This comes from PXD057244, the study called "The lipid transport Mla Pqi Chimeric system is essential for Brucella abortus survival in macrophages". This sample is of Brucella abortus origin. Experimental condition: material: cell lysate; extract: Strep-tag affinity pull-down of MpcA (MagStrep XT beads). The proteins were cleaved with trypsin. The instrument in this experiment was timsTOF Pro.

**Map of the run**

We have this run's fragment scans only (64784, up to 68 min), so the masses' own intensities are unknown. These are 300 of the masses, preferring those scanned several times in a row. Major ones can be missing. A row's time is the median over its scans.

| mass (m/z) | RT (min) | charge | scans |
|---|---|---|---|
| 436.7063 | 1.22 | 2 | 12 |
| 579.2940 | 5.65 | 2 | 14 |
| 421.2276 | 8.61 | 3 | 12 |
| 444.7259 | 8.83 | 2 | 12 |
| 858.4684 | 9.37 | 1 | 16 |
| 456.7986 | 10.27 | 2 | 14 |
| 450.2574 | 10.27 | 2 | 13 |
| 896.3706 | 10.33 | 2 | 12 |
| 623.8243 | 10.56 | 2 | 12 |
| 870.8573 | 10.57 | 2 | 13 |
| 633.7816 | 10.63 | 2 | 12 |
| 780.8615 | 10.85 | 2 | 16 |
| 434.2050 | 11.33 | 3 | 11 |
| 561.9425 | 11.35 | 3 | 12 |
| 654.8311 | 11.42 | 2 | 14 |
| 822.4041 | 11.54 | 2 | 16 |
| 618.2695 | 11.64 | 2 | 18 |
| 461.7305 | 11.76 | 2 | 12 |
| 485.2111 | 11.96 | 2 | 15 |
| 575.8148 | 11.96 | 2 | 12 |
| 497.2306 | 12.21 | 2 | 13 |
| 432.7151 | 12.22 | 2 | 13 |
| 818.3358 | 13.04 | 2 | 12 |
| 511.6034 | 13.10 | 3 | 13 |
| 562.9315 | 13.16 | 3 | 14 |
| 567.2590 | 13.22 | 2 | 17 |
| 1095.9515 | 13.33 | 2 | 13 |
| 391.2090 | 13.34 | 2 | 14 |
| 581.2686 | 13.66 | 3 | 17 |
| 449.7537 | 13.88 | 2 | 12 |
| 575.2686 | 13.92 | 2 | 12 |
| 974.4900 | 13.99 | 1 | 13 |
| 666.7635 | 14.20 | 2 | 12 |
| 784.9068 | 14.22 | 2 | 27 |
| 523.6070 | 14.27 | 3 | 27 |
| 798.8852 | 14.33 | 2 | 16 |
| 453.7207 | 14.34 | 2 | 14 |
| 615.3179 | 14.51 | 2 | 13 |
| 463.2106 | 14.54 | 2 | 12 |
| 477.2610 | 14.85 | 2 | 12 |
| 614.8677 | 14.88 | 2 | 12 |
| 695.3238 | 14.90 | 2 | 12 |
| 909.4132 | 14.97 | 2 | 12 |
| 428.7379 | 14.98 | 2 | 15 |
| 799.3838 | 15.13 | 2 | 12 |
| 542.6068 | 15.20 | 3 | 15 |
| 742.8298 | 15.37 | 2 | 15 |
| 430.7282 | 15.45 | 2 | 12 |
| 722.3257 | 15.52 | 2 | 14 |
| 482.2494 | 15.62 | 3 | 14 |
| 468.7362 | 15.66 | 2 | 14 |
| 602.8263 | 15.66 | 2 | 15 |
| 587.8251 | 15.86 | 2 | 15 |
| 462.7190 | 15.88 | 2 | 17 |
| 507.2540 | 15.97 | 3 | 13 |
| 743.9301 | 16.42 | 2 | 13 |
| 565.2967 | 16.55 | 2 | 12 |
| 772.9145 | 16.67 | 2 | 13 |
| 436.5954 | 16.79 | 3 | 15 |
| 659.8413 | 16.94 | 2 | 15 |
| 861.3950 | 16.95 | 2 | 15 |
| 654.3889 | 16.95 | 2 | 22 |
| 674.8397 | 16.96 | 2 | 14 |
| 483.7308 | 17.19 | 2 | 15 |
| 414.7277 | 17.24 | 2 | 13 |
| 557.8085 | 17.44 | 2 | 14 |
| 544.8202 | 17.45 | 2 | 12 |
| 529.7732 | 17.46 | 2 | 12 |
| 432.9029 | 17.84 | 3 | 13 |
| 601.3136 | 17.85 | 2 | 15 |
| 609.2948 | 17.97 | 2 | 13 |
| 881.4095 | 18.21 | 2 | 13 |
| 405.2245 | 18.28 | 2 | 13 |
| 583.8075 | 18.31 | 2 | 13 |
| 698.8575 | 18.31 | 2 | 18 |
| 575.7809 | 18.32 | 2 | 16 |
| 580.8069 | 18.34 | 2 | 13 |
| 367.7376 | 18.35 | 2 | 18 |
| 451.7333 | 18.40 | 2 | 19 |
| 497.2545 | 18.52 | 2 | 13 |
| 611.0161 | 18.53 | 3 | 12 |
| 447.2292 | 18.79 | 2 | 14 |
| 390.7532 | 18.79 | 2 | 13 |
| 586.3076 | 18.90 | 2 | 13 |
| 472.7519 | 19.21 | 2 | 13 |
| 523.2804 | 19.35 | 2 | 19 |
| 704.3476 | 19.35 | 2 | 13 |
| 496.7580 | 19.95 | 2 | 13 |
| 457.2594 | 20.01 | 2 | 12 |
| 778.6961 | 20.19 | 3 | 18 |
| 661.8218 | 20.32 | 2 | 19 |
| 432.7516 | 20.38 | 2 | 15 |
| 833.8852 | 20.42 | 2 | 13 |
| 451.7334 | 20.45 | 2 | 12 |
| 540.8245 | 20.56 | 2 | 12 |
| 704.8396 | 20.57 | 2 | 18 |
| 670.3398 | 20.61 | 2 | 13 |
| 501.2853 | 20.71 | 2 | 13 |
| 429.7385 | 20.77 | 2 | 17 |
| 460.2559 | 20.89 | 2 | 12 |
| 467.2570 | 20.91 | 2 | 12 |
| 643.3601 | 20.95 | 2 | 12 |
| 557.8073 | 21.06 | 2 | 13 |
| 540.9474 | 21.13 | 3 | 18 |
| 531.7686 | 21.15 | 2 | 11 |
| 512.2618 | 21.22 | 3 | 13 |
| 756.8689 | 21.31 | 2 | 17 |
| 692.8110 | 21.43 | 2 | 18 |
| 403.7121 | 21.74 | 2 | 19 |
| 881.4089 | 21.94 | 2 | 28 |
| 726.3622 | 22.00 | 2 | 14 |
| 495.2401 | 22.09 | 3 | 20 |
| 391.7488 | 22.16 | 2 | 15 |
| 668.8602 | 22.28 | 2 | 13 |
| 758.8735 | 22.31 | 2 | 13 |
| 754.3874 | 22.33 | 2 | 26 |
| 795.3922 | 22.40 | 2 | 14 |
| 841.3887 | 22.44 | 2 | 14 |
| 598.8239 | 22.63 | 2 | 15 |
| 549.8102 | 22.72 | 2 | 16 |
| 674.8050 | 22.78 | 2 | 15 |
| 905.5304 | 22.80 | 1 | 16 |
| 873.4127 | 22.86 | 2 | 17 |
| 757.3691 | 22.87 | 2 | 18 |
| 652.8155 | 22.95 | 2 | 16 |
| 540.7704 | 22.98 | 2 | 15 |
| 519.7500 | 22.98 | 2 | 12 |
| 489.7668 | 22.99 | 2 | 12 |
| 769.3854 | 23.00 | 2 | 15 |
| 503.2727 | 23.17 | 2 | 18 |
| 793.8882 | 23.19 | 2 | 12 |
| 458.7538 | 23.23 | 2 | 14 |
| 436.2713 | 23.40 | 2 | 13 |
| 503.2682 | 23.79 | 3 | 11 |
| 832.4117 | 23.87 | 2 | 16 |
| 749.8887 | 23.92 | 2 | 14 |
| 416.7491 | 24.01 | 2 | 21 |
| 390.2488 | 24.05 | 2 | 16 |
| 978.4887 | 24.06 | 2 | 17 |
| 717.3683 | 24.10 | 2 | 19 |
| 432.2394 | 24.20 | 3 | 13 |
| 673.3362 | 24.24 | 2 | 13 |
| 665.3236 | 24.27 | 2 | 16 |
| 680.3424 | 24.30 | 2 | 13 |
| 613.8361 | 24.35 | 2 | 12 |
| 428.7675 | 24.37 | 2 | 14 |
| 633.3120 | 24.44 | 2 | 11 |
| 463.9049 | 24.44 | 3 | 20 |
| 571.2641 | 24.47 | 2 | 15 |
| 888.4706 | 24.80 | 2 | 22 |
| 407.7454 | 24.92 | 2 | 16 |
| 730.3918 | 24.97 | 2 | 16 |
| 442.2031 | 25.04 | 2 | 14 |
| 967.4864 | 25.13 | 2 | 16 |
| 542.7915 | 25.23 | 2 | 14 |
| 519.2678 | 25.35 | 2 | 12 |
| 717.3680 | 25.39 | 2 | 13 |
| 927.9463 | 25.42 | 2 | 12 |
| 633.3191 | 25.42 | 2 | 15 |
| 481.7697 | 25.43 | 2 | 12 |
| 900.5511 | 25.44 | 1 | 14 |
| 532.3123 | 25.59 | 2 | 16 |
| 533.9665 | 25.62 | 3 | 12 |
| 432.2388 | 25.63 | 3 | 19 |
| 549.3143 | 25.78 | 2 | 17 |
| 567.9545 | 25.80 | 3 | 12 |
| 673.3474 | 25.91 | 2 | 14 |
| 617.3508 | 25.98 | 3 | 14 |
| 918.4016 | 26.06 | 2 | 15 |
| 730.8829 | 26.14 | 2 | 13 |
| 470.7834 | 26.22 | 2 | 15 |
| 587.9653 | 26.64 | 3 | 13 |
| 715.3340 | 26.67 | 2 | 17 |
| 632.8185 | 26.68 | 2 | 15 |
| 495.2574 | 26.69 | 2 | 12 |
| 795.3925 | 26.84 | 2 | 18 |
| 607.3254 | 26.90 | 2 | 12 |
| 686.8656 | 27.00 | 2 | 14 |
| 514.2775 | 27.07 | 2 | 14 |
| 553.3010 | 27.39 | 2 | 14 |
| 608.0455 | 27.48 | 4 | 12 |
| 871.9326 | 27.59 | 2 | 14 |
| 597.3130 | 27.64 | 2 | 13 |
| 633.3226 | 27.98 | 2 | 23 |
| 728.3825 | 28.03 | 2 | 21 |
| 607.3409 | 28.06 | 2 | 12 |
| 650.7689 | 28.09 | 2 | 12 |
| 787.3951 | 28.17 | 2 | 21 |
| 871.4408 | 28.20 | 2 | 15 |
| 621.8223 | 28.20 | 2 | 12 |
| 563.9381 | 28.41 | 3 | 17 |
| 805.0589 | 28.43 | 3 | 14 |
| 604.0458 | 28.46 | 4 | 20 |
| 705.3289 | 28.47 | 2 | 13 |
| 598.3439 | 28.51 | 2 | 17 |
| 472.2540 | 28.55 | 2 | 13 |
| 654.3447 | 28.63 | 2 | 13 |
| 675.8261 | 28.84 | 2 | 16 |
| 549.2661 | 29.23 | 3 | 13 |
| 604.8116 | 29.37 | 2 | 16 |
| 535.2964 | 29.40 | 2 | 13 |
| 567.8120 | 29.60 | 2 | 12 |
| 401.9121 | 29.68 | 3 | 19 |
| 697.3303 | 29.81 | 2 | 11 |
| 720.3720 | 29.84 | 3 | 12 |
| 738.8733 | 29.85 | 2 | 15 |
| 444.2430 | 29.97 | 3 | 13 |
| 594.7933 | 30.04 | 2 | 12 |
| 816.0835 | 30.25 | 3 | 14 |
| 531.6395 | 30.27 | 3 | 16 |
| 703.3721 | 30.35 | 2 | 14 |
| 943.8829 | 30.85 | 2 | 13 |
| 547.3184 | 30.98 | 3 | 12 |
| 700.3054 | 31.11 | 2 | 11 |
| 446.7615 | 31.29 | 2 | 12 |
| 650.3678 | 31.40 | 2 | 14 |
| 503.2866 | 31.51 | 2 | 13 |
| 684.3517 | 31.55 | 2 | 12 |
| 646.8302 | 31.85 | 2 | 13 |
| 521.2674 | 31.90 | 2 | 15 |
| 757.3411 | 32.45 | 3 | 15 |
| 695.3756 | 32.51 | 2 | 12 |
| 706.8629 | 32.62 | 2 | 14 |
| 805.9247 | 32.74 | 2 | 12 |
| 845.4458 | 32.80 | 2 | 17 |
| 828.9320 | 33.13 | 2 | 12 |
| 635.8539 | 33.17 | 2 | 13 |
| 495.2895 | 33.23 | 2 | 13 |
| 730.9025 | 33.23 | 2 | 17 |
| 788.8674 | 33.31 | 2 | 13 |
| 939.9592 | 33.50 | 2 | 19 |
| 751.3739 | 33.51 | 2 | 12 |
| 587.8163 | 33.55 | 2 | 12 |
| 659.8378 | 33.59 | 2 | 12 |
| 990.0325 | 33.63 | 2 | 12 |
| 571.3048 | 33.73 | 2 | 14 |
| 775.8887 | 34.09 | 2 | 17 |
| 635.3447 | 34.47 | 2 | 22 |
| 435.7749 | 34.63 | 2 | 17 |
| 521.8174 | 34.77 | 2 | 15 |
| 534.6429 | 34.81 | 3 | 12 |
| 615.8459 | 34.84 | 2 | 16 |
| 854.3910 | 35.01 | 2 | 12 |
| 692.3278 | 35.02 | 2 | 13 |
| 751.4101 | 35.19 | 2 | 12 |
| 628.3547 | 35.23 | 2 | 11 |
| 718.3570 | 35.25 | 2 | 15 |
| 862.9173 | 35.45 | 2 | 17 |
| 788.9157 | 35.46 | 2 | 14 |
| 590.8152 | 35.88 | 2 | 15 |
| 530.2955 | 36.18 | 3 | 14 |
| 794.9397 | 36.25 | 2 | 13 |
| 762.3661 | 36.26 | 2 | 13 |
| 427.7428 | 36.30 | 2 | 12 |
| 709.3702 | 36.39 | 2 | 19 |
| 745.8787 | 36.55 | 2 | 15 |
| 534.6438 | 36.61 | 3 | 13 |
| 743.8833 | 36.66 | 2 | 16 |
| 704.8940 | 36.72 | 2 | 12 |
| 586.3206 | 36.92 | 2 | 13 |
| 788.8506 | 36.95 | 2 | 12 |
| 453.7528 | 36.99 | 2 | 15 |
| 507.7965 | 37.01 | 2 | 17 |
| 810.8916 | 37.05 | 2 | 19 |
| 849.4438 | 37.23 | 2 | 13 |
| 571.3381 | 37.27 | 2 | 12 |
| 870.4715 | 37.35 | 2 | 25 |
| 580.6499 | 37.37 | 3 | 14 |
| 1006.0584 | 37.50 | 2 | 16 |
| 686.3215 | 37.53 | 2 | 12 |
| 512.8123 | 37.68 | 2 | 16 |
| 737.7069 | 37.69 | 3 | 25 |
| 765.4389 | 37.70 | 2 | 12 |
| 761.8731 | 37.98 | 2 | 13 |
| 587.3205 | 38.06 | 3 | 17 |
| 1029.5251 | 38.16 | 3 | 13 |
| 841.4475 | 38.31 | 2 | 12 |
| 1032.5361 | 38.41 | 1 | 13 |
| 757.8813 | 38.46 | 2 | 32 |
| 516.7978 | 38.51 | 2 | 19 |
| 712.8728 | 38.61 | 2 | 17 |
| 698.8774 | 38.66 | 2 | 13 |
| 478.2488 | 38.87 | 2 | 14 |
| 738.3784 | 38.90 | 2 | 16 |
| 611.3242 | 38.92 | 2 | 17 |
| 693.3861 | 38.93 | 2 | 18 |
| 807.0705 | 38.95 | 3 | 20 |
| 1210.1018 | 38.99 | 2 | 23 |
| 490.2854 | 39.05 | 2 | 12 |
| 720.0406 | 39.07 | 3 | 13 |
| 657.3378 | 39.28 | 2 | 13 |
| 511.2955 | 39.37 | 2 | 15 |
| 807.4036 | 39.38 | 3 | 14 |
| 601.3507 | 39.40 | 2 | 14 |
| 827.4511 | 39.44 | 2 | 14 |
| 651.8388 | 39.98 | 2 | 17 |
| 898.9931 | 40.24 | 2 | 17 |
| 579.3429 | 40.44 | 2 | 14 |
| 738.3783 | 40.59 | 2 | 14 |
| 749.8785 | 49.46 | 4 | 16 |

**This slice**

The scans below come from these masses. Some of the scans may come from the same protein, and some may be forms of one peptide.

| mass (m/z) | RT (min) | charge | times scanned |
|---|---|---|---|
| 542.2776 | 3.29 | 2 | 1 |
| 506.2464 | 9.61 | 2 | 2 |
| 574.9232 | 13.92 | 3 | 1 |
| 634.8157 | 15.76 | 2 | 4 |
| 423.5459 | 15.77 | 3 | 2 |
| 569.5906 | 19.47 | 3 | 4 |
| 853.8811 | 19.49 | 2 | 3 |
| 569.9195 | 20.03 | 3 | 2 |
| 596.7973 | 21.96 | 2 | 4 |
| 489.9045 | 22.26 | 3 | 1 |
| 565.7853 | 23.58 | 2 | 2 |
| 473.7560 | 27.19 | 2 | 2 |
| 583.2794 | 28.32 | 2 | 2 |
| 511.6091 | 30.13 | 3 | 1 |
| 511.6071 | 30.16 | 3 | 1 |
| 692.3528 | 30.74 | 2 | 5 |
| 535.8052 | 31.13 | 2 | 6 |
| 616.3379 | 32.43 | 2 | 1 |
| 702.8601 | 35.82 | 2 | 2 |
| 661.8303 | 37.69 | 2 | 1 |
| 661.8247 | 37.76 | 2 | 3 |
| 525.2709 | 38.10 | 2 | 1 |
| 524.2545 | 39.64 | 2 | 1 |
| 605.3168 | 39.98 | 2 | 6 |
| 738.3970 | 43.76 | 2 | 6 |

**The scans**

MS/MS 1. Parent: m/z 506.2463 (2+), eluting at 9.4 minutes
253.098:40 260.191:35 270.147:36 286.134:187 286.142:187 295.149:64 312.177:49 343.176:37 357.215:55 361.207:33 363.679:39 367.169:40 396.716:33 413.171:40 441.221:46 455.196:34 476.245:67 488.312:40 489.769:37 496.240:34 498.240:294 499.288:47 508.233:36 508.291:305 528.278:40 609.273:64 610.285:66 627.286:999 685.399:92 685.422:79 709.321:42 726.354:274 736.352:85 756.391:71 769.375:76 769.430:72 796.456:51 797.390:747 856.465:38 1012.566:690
Ranking:
#1 DVAVEGEHR: 0.99
Source protein: phosphoenolpyruvate--protein phosphotransferase (ptsP, Q57B21)
Peak assignments: y2 = 312.177, y3 = 441.221, y4 = 498.240, y5 = 627.286, y6 = 726.354, y6²⁺ = 363.679, y7 = 797.390, b3 = 286.142, y2-NH3 = 295.149, y5-H2O = 609.273, y6-NH3 = 709.321, b5-H2O = 496.240

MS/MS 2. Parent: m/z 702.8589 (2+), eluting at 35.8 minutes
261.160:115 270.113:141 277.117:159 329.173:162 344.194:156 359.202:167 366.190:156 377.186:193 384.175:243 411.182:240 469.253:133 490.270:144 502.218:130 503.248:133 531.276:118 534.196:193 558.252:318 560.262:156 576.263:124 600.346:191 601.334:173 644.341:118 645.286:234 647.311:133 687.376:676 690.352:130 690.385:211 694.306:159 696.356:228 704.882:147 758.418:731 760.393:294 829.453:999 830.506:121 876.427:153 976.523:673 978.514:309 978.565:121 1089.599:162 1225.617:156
Ranking:
#1 EGELFAASLQSPR: 0.99
Source protein: Phenazine biosynthesis protein, PhzF family (BruAb1_0110, Q57FQ8)
Peak assignments: y3 = 359.202, y5 = 600.346, y6 = 687.376, y6²⁺ = 344.194, y7 = 758.418, y8 = 829.453, y9 = 976.523, y10 = 1089.599, b5 = 576.263, b6 = 647.311, y4-H2O = 469.253, b4-H2O = 411.182, b5-H2O = 558.252, internal LF = 261.160

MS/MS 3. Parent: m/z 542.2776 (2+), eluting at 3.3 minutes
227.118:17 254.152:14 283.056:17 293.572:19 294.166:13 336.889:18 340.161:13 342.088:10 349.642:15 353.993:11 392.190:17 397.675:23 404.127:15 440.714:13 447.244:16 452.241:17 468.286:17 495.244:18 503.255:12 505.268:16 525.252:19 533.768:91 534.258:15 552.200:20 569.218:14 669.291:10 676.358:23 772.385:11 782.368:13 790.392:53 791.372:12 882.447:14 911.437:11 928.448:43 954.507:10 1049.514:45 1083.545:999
Ranking:
#1 HRDC[Carbamidomethyl]QLVR: 0.90
Source protein: Large ribosomal subunit protein bL36 (rpmJ, Q57BD5)
Peak assignments: y6 = 790.392, b2 = 294.166, b4 = 569.218, y6-H2O = 772.385, b4-NH3 = 552.200, precursor-NH3²⁺ = 533.768, precursor = 1083.545

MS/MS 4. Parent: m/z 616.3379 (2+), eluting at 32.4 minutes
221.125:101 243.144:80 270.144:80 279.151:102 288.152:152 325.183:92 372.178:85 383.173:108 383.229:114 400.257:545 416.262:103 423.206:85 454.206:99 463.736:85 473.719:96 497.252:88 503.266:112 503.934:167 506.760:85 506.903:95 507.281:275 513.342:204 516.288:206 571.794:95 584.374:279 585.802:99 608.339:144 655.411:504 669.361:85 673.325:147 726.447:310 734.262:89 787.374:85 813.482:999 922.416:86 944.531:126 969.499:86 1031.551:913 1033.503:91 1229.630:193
Ranking:
#1 SISMSAAAIGPVK: 0.99
Source protein: phosphoenolpyruvate--protein phosphotransferase (ptsP, Q57B21)
Peak assignments: y4 = 400.257, y5 = 513.342, y6 = 584.374, y7 = 655.411, y8 = 726.447, y9 = 813.482, y10 = 944.531, y11 = 1031.551, y11²⁺ = 516.288, b3 = 288.152, y4-NH3 = 383.229, y11-H2O²⁺ = 507.281, b3-H2O = 270.144

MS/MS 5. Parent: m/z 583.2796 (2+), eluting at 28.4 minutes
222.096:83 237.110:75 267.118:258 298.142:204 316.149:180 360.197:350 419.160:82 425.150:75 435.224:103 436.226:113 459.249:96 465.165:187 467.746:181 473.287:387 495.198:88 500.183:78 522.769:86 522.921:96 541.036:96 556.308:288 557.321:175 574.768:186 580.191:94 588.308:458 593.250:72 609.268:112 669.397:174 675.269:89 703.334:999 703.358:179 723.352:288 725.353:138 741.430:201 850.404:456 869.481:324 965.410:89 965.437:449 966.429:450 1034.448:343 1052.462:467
Ranking:
#1 LSDFDDLANR: 0.99
Source protein: phosphoenolpyruvate--protein phosphotransferase (ptsP, Q57B21)
Peak assignments: y3 = 360.197, y4 = 473.287, y5 = 588.308, y6 = 703.334, y7 = 850.404, y8 = 965.437, y9 = 1052.462, b3 = 316.149, y9-H2O = 1034.448, b3-H2O = 298.142, precursor-NH3²⁺ = 574.768

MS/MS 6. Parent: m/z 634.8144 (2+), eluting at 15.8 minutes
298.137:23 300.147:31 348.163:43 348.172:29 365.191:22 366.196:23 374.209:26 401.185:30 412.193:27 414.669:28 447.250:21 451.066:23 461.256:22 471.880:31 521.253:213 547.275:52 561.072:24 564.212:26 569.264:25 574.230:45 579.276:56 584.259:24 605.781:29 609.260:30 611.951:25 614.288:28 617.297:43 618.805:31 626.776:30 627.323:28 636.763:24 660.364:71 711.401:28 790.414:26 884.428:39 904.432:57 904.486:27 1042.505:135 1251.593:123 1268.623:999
Ranking:
#1 LNHDEISVEGR: 0.90
Source protein: Phenazine biosynthesis protein, PhzF family (BruAb1_0110, Q57FQ8)
Peak assignments: y5 = 547.275, y6 = 660.364, y8 = 904.432, y9²⁺ = 521.253, b3 = 365.191, b5 = 609.260, y10-H2O²⁺ = 569.264, b3-NH3 = 348.163, precursor = 1268.623

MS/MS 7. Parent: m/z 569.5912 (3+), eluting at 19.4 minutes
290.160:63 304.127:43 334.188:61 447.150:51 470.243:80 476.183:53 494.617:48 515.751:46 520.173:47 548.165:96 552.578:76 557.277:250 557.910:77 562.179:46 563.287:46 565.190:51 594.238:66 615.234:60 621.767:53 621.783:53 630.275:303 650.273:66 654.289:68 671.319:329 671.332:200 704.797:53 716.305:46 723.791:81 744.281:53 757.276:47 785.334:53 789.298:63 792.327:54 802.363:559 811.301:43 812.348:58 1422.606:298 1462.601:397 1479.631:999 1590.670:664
Ranking:
#1 VQGYDDNLMNSHGTR: 0.99
Source protein: Oligopeptide ABC transporter, periplasmic oligopeptide-binding protein (BruAb2_0685, Q577U2)
Peak assignments: y4 = 470.243, y5 = 557.277, y6 = 671.319, y7 = 802.363, y11²⁺ = 630.275, y12 = 1422.606, y13 = 1479.631, b7 = 792.327, b13²⁺ = 716.305, y6-NH3 = 654.289, y7-NH3 = 785.334, y11-NH3²⁺ = 621.767, y13-NH3 = 1462.601, y14-NH3 = 1590.670

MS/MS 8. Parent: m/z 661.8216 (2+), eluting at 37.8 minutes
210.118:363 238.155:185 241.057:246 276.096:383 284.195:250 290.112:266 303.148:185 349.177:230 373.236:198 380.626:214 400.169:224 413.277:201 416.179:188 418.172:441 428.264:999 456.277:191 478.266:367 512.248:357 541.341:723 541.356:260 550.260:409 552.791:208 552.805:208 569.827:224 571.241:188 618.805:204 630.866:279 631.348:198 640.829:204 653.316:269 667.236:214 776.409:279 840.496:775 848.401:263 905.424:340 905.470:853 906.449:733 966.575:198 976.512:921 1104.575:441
Ranking:
#1 SMGAAELLDYPR: 0.90
Source protein: phosphoenolpyruvate--protein phosphotransferase (ptsP, Q57B21)
Peak assignments: y4 = 550.260, y7 = 905.470, y8 = 976.512, y10 = 1104.575, y10²⁺ = 552.791, b3 = 276.096, b5 = 418.172, b5-H2O = 400.169, precursor-NH3²⁺ = 653.316

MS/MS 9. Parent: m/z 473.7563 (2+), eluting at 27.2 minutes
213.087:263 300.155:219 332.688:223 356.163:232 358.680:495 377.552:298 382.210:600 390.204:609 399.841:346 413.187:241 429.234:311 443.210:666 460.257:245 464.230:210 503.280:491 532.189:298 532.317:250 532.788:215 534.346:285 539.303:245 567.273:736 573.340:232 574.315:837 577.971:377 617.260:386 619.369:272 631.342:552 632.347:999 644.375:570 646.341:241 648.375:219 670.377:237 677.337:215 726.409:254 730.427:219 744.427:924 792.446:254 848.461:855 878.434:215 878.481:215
Ranking:
#1 AMLGALDAGK: 0.99
Source protein: phosphoenolpyruvate--protein phosphotransferase (ptsP, Q57B21)
Peak assignments: y4 = 390.204, y5 = 503.280, y6 = 574.315, y7 = 631.342, y8 = 744.427, y8-H2O = 726.409, y9-H2O²⁺ = 429.234, b6-H2O = 539.303, internal ALD = 300.155

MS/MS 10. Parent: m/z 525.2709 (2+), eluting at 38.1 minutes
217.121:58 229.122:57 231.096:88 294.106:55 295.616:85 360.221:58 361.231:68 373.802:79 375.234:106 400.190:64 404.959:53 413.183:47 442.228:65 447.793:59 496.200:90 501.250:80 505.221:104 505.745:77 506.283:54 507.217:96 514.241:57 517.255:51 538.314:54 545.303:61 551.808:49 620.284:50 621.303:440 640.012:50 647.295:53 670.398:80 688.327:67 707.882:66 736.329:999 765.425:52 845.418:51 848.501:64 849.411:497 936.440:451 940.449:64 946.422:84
Ranking:
#1 ISIDDMLSR: 0.99
Source protein: phosphoenolpyruvate--protein phosphotransferase (ptsP, Q57B21)
Peak assignments: y3 = 375.234, y5 = 621.303, y6 = 736.329, y7 = 849.411, y8 = 936.440

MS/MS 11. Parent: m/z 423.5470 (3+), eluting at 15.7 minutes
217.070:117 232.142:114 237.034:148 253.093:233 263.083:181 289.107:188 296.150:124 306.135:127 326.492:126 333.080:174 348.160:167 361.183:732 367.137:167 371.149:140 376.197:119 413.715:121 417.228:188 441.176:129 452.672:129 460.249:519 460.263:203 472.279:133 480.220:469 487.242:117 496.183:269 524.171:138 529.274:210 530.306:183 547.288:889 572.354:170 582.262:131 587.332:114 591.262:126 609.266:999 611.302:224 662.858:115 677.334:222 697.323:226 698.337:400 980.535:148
Ranking:
#1 LNHDEISVEGR: 0.99
Source protein: Phenazine biosynthesis protein, PhzF family (BruAb1_0110, Q57FQ8)
Peak assignments: y2 = 232.142, y3 = 361.183, y4 = 460.249, y5 = 547.288, b4 = 480.220, b5 = 609.266, y5-H2O = 529.274, b3-NH3 = 348.160, b5-H2O = 591.262, internal HD = 253.093, internal NHD = 367.137, internal NHDE = 496.183

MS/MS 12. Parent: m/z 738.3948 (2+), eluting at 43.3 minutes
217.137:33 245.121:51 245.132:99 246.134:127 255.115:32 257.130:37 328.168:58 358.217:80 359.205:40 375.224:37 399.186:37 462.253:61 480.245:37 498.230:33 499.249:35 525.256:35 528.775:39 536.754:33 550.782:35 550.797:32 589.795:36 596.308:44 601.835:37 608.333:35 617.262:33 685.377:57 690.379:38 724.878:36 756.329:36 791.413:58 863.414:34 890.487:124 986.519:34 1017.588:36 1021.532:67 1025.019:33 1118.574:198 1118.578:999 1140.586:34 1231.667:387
Ranking:
#1 LMLPMVTEVSEVK: 0.99
Source protein: phosphoenolpyruvate--protein phosphotransferase (ptsP, Q57B21)
Peak assignments: y3 = 375.224, y4 = 462.253, y6 = 690.379, y7 = 791.413, y8 = 890.487, y9 = 1021.532, y10 = 1118.578, y11 = 1231.667, b2 = 245.132, b3 = 358.217, b6 = 685.377, y10-H2O²⁺ = 550.782, a2 = 217.137, internal PMV = 328.168

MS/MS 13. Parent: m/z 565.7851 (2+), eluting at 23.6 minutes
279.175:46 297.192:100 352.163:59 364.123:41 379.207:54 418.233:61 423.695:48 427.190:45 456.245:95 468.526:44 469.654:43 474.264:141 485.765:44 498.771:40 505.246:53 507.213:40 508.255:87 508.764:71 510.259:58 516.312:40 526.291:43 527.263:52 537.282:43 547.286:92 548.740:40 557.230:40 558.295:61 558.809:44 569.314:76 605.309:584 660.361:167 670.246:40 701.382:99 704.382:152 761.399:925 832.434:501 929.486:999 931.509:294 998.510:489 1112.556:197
Ranking:
#1 GGSPAGVMIADR: 0.99
Source protein: Phenazine biosynthesis protein, PhzF family (BruAb1_0110, Q57FQ8)
Peak assignments: y4 = 474.264, y5 = 605.309, y6 = 704.382, y7 = 761.399, y8 = 832.434, y9 = 929.486, y10²⁺ = 508.764, y11²⁺ = 537.282, b6 = 427.190, y9-H2O²⁺ = 456.245, y10-H2O = 998.510, b5-H2O = 352.163, b7-H2O = 508.255, internal PAGVMI = 569.314

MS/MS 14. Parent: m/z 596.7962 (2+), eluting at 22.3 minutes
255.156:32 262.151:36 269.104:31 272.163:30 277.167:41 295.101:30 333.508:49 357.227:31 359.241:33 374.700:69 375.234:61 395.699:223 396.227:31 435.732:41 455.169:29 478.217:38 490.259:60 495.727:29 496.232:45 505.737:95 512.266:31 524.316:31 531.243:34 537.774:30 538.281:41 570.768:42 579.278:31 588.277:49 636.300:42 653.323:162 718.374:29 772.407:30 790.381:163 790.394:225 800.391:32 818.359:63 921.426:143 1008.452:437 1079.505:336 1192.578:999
Ranking:
#1 LASMHYDLSR: 0.99
Source protein: Phenazine biosynthesis protein, PhzF family (BruAb1_0110, Q57FQ8)
Peak assignments: y2 = 262.151, y3 = 375.234, y4 = 490.259, y5 = 653.323, y6 = 790.381, y6²⁺ = 395.699, y7 = 921.426, y8 = 1008.452, y9 = 1079.505, b3 = 272.163, b7 = 818.359, y3-H2O = 357.227, y5-NH3 = 636.300, y8-H2O²⁺ = 495.727, y9-H2O²⁺ = 531.243, precursor-NH3²⁺ = 588.277, precursor = 1192.578

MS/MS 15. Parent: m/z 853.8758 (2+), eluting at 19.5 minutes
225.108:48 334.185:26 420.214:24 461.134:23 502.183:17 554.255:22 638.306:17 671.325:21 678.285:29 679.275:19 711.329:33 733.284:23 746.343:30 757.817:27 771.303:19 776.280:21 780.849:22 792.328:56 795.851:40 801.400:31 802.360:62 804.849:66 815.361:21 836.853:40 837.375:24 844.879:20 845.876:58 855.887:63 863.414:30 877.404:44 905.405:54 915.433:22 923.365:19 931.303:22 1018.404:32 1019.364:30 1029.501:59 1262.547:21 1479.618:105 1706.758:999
The same neutral mass as scan 7, at another charge and at about the same time. Recurring here: scan 7's b7, y6, y7 and y13.
Ranking:
#1 VQGYDDNLMNSHGTR: 0.90
Source protein: Oligopeptide ABC transporter, periplasmic oligopeptide-binding protein (BruAb2_0685, Q577U2)
Peak assignments: y6 = 671.325, y7 = 802.360, y8 = 915.433, y9 = 1029.501, y13 = 1479.618, b6 = 678.285, b7 = 792.328, b8 = 905.405, b12-NH3²⁺ = 679.275, b14-H2O²⁺ = 757.817, a8 = 877.404, precursor-H2O²⁺ = 844.879, precursor = 1706.758

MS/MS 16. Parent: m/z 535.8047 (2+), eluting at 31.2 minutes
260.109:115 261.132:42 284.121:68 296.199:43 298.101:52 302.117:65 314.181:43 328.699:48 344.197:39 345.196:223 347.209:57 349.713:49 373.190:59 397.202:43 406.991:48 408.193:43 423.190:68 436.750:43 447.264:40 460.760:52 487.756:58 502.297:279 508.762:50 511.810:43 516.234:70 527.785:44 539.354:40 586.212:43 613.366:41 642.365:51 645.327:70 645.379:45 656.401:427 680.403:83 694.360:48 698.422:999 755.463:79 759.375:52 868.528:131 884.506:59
Ranking:
#1 AMGIPVVGQAK: 0.90
Source protein: phosphoenolpyruvate--protein phosphotransferase (ptsP, Q57B21)
Peak assignments: y5 = 502.297, y7 = 698.422, y7²⁺ = 349.713, y9 = 868.528, b3 = 260.109, b4 = 373.190, a4 = 345.196, internal PVV = 296.199

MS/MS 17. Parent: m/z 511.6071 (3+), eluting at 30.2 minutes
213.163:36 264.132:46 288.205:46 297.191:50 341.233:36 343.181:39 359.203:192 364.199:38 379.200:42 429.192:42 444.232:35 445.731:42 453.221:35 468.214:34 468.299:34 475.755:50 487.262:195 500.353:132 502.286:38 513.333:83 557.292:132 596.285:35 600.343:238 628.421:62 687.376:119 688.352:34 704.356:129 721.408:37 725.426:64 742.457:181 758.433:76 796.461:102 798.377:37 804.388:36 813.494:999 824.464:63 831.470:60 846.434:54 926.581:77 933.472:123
Compared with scan 2, this peptide measures about 128.10 Da heavier. Recurring here: that scan's y3, y5 and y6. Moved by the same mass: that scan's b5 to 704.356 (b6 here).
Ranking:
#1 KEGELFAASLQSPR: 0.90
Source protein: Phenazine biosynthesis protein, PhzF family (BruAb1_0110, Q57FQ8)
Peak assignments: y3 = 359.203, y4 = 487.262, y5 = 600.343, y6 = 687.376, b5 = 557.292, b6 = 704.356, b8 = 846.434, b9 = 933.472, b7-H2O²⁺ = 379.200

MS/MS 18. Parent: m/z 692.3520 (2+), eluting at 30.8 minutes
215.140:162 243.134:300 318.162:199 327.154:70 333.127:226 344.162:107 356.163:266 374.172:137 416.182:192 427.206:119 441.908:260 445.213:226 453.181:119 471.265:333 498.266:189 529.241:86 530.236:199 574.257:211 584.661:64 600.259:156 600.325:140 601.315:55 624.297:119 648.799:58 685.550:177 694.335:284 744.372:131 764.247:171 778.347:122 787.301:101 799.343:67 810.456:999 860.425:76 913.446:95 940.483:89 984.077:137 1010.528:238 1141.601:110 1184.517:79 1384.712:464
Ranking:
#1 ELMAEPLEPQAR: 0.90
Source protein: phosphoenolpyruvate--protein phosphotransferase (ptsP, Q57B21)
Peak assignments: y4 = 471.265, y7 = 810.456, y9 = 1010.528, b2 = 243.134, b3 = 374.172, b4 = 445.213, b5 = 574.257, b8 = 913.446, b3-H2O = 356.163, b4-H2O = 427.206, a2 = 215.140

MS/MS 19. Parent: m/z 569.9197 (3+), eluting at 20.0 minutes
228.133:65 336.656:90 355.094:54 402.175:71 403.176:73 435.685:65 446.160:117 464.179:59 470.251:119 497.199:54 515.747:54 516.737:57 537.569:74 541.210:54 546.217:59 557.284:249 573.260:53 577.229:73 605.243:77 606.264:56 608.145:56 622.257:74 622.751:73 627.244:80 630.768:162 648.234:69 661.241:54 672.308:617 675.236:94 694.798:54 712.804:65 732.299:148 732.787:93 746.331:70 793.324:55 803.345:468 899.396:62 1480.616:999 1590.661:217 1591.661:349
Relative to scan 7, the neutral mass is about 0.99 Da heavier. Shared peaks include scan 7's y4 and y5. Shifted by that mass, divided by the ion's charge: scan 7's y6 to 672.308, y7 to 803.345, y11²⁺ to 630.768, y13 to 1480.616.
Ranking:
#1 VQGYDDNLMN[Deamidated]SHGTR: 0.99
Source protein: Oligopeptide ABC transporter, periplasmic oligopeptide-binding protein (BruAb2_0685, Q577U2)
Peak assignments: y4 = 470.251, y5 = 557.284, y6 = 672.308, y6²⁺ = 336.656, y7 = 803.345, y7²⁺ = 402.175, y9²⁺ = 515.747, y10²⁺ = 573.260, y11²⁺ = 630.768, y13 = 1480.616, b2 = 228.133, y8-NH3 = 899.396, y11-NH3²⁺ = 622.257, y13-NH3²⁺ = 732.299, y14-H2O = 1590.661, y14-NH3 = 1591.661, b5-NH3 = 546.217, b6-NH3 = 661.241, internal QGYD = 464.179

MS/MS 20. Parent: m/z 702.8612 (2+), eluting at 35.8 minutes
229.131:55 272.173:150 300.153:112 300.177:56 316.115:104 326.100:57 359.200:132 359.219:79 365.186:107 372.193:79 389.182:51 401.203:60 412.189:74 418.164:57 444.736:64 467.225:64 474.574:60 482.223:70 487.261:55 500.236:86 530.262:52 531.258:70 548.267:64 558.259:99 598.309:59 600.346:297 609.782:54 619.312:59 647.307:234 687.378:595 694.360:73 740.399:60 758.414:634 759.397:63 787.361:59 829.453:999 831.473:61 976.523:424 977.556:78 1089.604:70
The same precursor as scan 2 and at about the same time. Shared peaks include scan 2's b6, y3, y5, y6, y7, y8, y9 and y10.
Ranking:
#1 EGELFAASLQSPR: 0.99
Source protein: Phenazine biosynthesis protein, PhzF family (BruAb1_0110, Q57FQ8)
Peak assignments: y2 = 272.173, y3 = 359.200, y4 = 487.261, y5 = 600.346, y6 = 687.378, y7 = 758.414, y8 = 829.453, y9 = 976.523, y10 = 1089.604, b3 = 316.115, b6 = 647.307, y7-H2O = 740.399, b5-H2O = 558.259, b8-H2O = 787.361, a6 = 619.312, internal GEL = 300.153

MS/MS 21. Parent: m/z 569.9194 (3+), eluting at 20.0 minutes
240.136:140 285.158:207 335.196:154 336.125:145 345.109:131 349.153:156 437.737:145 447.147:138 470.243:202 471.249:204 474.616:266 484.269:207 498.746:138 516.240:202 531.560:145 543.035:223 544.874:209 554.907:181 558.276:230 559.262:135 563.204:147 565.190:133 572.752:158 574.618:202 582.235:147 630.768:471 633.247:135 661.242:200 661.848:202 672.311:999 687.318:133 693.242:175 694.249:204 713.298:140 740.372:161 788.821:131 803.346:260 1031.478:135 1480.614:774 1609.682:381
Same precursor as scan 19 and at about the same time. Recurring here: that scan's y4, y6, y7, y11²⁺ and y13.
Ranking:
#1 VQGYDDNLMN[Deamidated]SHGTR: 0.80
Source protein: Oligopeptide ABC transporter, periplasmic oligopeptide-binding protein (BruAb2_0685, Q577U2), if the peptide is right
Peak assignments: y4 = 470.243, y6 = 672.311, y7 = 803.346, y11²⁺ = 630.768, y13 = 1480.614, b3 = 285.158, b6-NH3 = 661.242, internal QGY = 349.153

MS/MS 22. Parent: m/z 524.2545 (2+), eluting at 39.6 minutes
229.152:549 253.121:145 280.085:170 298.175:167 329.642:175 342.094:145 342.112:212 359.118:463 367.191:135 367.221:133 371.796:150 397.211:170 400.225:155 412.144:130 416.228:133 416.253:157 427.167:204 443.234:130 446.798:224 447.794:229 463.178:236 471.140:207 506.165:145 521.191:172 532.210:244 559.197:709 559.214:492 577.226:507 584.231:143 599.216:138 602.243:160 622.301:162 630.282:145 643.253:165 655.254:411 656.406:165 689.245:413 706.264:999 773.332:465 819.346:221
Ranking:
#1 FAEDNEIPL: 0.99
Source protein: phosphoenolpyruvate--protein phosphotransferase (ptsP, Q57B21)
Peak assignments: y2 = 229.152, b4 = 463.178, b5 = 577.226, b6 = 706.264, b7 = 819.346, b5-H2O = 559.214, b6-NH3 = 689.245, internal EDN = 359.118

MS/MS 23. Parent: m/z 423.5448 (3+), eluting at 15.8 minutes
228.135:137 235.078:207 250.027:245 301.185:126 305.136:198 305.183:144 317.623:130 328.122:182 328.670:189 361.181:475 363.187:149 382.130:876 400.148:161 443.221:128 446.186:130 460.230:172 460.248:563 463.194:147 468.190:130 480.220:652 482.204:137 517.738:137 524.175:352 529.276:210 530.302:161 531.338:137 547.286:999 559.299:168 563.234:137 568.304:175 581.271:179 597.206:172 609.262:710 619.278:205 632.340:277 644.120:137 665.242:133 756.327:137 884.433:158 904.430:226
Same neutral mass as scan 6, at another charge and at about the same time. The peaks in common include that scan's b5, y5 and y8.
Ranking:
#1 LNHDEISVEGR: 0.99
Source protein: Phenazine biosynthesis protein, PhzF family (BruAb1_0110, Q57FQ8)
Peak assignments: y3 = 361.181, y4 = 460.248, y5 = 547.286, y8 = 904.430, b2 = 228.135, b4 = 480.220, b5 = 609.262, b5²⁺ = 305.136, y4-NH3 = 443.221, y5-H2O = 529.276, b4-NH3 = 463.194, a5 = 581.271

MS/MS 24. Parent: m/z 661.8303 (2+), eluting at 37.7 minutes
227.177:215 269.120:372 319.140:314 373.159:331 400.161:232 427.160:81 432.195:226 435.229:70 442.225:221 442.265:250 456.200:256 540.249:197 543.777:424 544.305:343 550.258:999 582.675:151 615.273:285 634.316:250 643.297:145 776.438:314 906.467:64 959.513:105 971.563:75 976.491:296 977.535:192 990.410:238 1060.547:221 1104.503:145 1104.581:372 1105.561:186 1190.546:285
The same precursor as scan 8 and at about the same time. Recurring here: that scan's y4, y8 and y10.
Ranking:
#1 SMGAAELLDYPR: 0.90
Source protein: phosphoenolpyruvate--protein phosphotransferase (ptsP, Q57B21)
Peak assignments: y3 = 435.229, y4 = 550.258, y6 = 776.438, y8 = 976.491, y10 = 1104.581, y10-H2O²⁺ = 543.777, b5-H2O = 400.161

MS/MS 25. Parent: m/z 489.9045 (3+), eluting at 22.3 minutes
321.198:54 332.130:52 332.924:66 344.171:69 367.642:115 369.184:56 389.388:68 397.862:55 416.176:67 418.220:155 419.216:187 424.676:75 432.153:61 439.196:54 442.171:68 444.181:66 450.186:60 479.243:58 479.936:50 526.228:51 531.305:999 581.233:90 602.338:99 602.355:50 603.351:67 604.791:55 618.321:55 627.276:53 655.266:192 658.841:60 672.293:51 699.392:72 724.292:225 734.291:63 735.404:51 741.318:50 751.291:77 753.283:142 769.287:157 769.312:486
Ranking:
#1 STAHEENPALGWR: 0.99
Source protein: phosphoenolpyruvate--protein phosphotransferase (ptsP, Q57B21)
Peak assignments: y3 = 418.220, y4 = 531.305, y5 = 602.338, y6 = 699.392, y10²⁺ = 604.791, b5 = 526.228, b6 = 655.266, b7 = 769.312, y2-NH3 = 344.171, b7-H2O = 751.291, b8-H2O²⁺ = 424.676, a6 = 627.276, a7 = 741.318, internal TAHE = 439.196

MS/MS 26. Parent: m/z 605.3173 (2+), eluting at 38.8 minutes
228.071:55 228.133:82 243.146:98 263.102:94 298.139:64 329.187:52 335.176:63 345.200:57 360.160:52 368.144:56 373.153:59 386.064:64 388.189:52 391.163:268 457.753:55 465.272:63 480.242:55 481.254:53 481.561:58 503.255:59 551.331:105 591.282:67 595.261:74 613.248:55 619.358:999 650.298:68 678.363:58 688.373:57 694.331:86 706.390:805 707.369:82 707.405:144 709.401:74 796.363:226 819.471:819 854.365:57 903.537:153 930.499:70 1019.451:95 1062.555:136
Ranking:
#1 FDQLSPSFLR: 0.99
Source protein: phosphoenolpyruvate--protein phosphotransferase (ptsP, Q57B21)
Peak assignments: y5 = 619.358, y6 = 706.390, y7 = 819.471, y9 = 1062.555, b2 = 263.102, b3 = 391.163, b5 = 591.282, y6-H2O = 688.373, y8-NH3 = 930.499, y8-H2O²⁺ = 465.272, b3-H2O = 373.153

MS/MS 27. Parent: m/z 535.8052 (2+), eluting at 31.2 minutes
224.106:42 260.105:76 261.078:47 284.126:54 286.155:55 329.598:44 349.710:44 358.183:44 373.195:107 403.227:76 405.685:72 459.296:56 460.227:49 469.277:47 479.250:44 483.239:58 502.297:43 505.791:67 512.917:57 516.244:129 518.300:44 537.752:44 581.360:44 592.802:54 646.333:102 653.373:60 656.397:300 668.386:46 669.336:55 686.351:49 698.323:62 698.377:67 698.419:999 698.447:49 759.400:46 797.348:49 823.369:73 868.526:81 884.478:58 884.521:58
The same precursor as scan 16 and at about the same time. Recurring here: scan 16's b3, b4, y5, y7, y7²⁺ and y9.
Ranking:
#1 AMGIPVVGQAK: 0.99
Source protein: phosphoenolpyruvate--protein phosphotransferase (ptsP, Q57B21)
Peak assignments: y4 = 403.227, y5 = 502.297, y7 = 698.419, y7²⁺ = 349.710, y9 = 868.526, b3 = 260.105, b4 = 373.195, b7 = 668.386

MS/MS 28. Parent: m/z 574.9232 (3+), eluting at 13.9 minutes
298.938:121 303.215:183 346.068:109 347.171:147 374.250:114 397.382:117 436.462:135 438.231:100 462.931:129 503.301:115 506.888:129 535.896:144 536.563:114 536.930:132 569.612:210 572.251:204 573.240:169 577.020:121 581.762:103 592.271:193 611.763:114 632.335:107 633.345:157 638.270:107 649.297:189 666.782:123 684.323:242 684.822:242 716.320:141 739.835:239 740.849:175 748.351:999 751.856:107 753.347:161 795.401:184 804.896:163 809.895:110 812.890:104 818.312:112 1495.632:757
Ranking:
#1 VQGYDDNLM[Oxidation]NSHGTR: 0.60
Source protein: Oligopeptide ABC transporter, periplasmic oligopeptide-binding protein (BruAb2_0685, Q577U2), if the peptide is right
Peak assignments: y11²⁺ = 638.270, y13 = 1495.632, y10-NH3²⁺ = 572.251

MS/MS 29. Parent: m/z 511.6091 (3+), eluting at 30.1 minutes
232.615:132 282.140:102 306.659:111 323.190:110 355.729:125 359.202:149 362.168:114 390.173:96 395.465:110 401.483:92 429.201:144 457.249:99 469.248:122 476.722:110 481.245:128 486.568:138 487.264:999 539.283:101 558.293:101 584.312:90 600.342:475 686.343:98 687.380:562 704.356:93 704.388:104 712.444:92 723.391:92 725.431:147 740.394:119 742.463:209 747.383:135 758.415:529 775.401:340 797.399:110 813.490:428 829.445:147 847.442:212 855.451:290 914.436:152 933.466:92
The same precursor as scan 17 and at about the same time. Shared peaks include scan 17's b6, b9, y3, y4, y5 and y6.
Ranking:
#1 KEGELFAASLQSPR: 0.90
Source protein: Phenazine biosynthesis protein, PhzF family (BruAb1_0110, Q57FQ8)
Peak assignments: y3 = 359.202, y4 = 487.264, y5 = 600.342, y6 = 687.380, y7 = 758.415, y8 = 829.445, b6 = 704.356, b7 = 775.401, b9 = 933.466, y4-H2O = 469.248, y7-H2O = 740.394, b5-H2O = 539.283, b6-H2O = 686.343

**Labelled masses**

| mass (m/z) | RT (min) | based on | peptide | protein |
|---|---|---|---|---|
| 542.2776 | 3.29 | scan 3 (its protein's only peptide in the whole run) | HRDC[Carbamidomethyl]QLVR | rpmJ (rests on one peptide) |
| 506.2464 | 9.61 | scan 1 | DVAVEGEHR | ptsP |
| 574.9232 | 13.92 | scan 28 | VQGYDDNLM[Oxidation]NSHGTR (uncertain) | Oligopeptide ABC transporter, periplasmic oligopeptide-binding protein (Q577U2), if the peptide is right |
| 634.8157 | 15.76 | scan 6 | LNHDEISVEGR | Phenazine biosynthesis protein, PhzF family (Q57FQ8) |
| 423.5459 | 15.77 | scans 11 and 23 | LNHDEISVEGR | Phenazine biosynthesis protein, PhzF family (Q57FQ8) |
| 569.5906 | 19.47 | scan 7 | VQGYDDNLMNSHGTR | Oligopeptide ABC transporter, periplasmic oligopeptide-binding protein (Q577U2) |
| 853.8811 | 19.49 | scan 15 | VQGYDDNLMNSHGTR | Oligopeptide ABC transporter, periplasmic oligopeptide-binding protein (Q577U2) |
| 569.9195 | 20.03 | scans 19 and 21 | VQGYDDNLMN[Deamidated]SHGTR | Oligopeptide ABC transporter, periplasmic oligopeptide-binding protein (Q577U2) |
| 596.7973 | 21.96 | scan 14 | LASMHYDLSR | Phenazine biosynthesis protein, PhzF family (Q57FQ8) |
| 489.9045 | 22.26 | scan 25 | STAHEENPALGWR | ptsP |
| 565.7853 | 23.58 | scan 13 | GGSPAGVMIADR | Phenazine biosynthesis protein, PhzF family (Q57FQ8) |
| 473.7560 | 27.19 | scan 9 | AMLGALDAGK | ptsP |
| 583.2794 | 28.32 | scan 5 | LSDFDDLANR | ptsP |
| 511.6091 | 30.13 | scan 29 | KEGELFAASLQSPR | Phenazine biosynthesis protein, PhzF family (Q57FQ8) |
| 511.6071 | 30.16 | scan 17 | KEGELFAASLQSPR | Phenazine biosynthesis protein, PhzF family (Q57FQ8) |
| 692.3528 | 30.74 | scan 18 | ELMAEPLEPQAR | ptsP |
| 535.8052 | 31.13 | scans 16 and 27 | AMGIPVVGQAK | ptsP |
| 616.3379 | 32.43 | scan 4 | SISMSAAAIGPVK | ptsP |
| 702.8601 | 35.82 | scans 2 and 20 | EGELFAASLQSPR | Phenazine biosynthesis protein, PhzF family (Q57FQ8) |
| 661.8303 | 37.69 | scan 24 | SMGAAELLDYPR | ptsP |
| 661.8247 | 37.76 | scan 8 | SMGAAELLDYPR | ptsP |
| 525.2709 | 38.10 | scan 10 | ISIDDMLSR | ptsP |
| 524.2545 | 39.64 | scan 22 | FAEDNEIPL | ptsP |
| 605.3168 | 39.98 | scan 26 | FDQLSPSFLR | ptsP |
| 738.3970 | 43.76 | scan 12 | LMLPMVTEVSEVK | ptsP |

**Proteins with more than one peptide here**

- Scans 1, 4, 5, 8, 9, 10, 12, 16, 18, 22, 24, 25, 26 and 27: 12 peptides of phosphoenolpyruvate--protein phosphotransferase (ptsP, Q57B21). These scans cover residues 17-28, 230-238, 240-248, 304-313, 340-351, 374-384, 525-537, 567-579, 653-662, 701-723 and 748-756 of its 756 residues.
- Scans 2, 6, 11, 13, 14, 17, 20, 23 and 29: 5 peptides of Phenazine biosynthesis protein, PhzF family (BruAb1_0110, Q57FQ8). These scans cover residues 15-26, 93-117 and 168-177 of its 276 residues.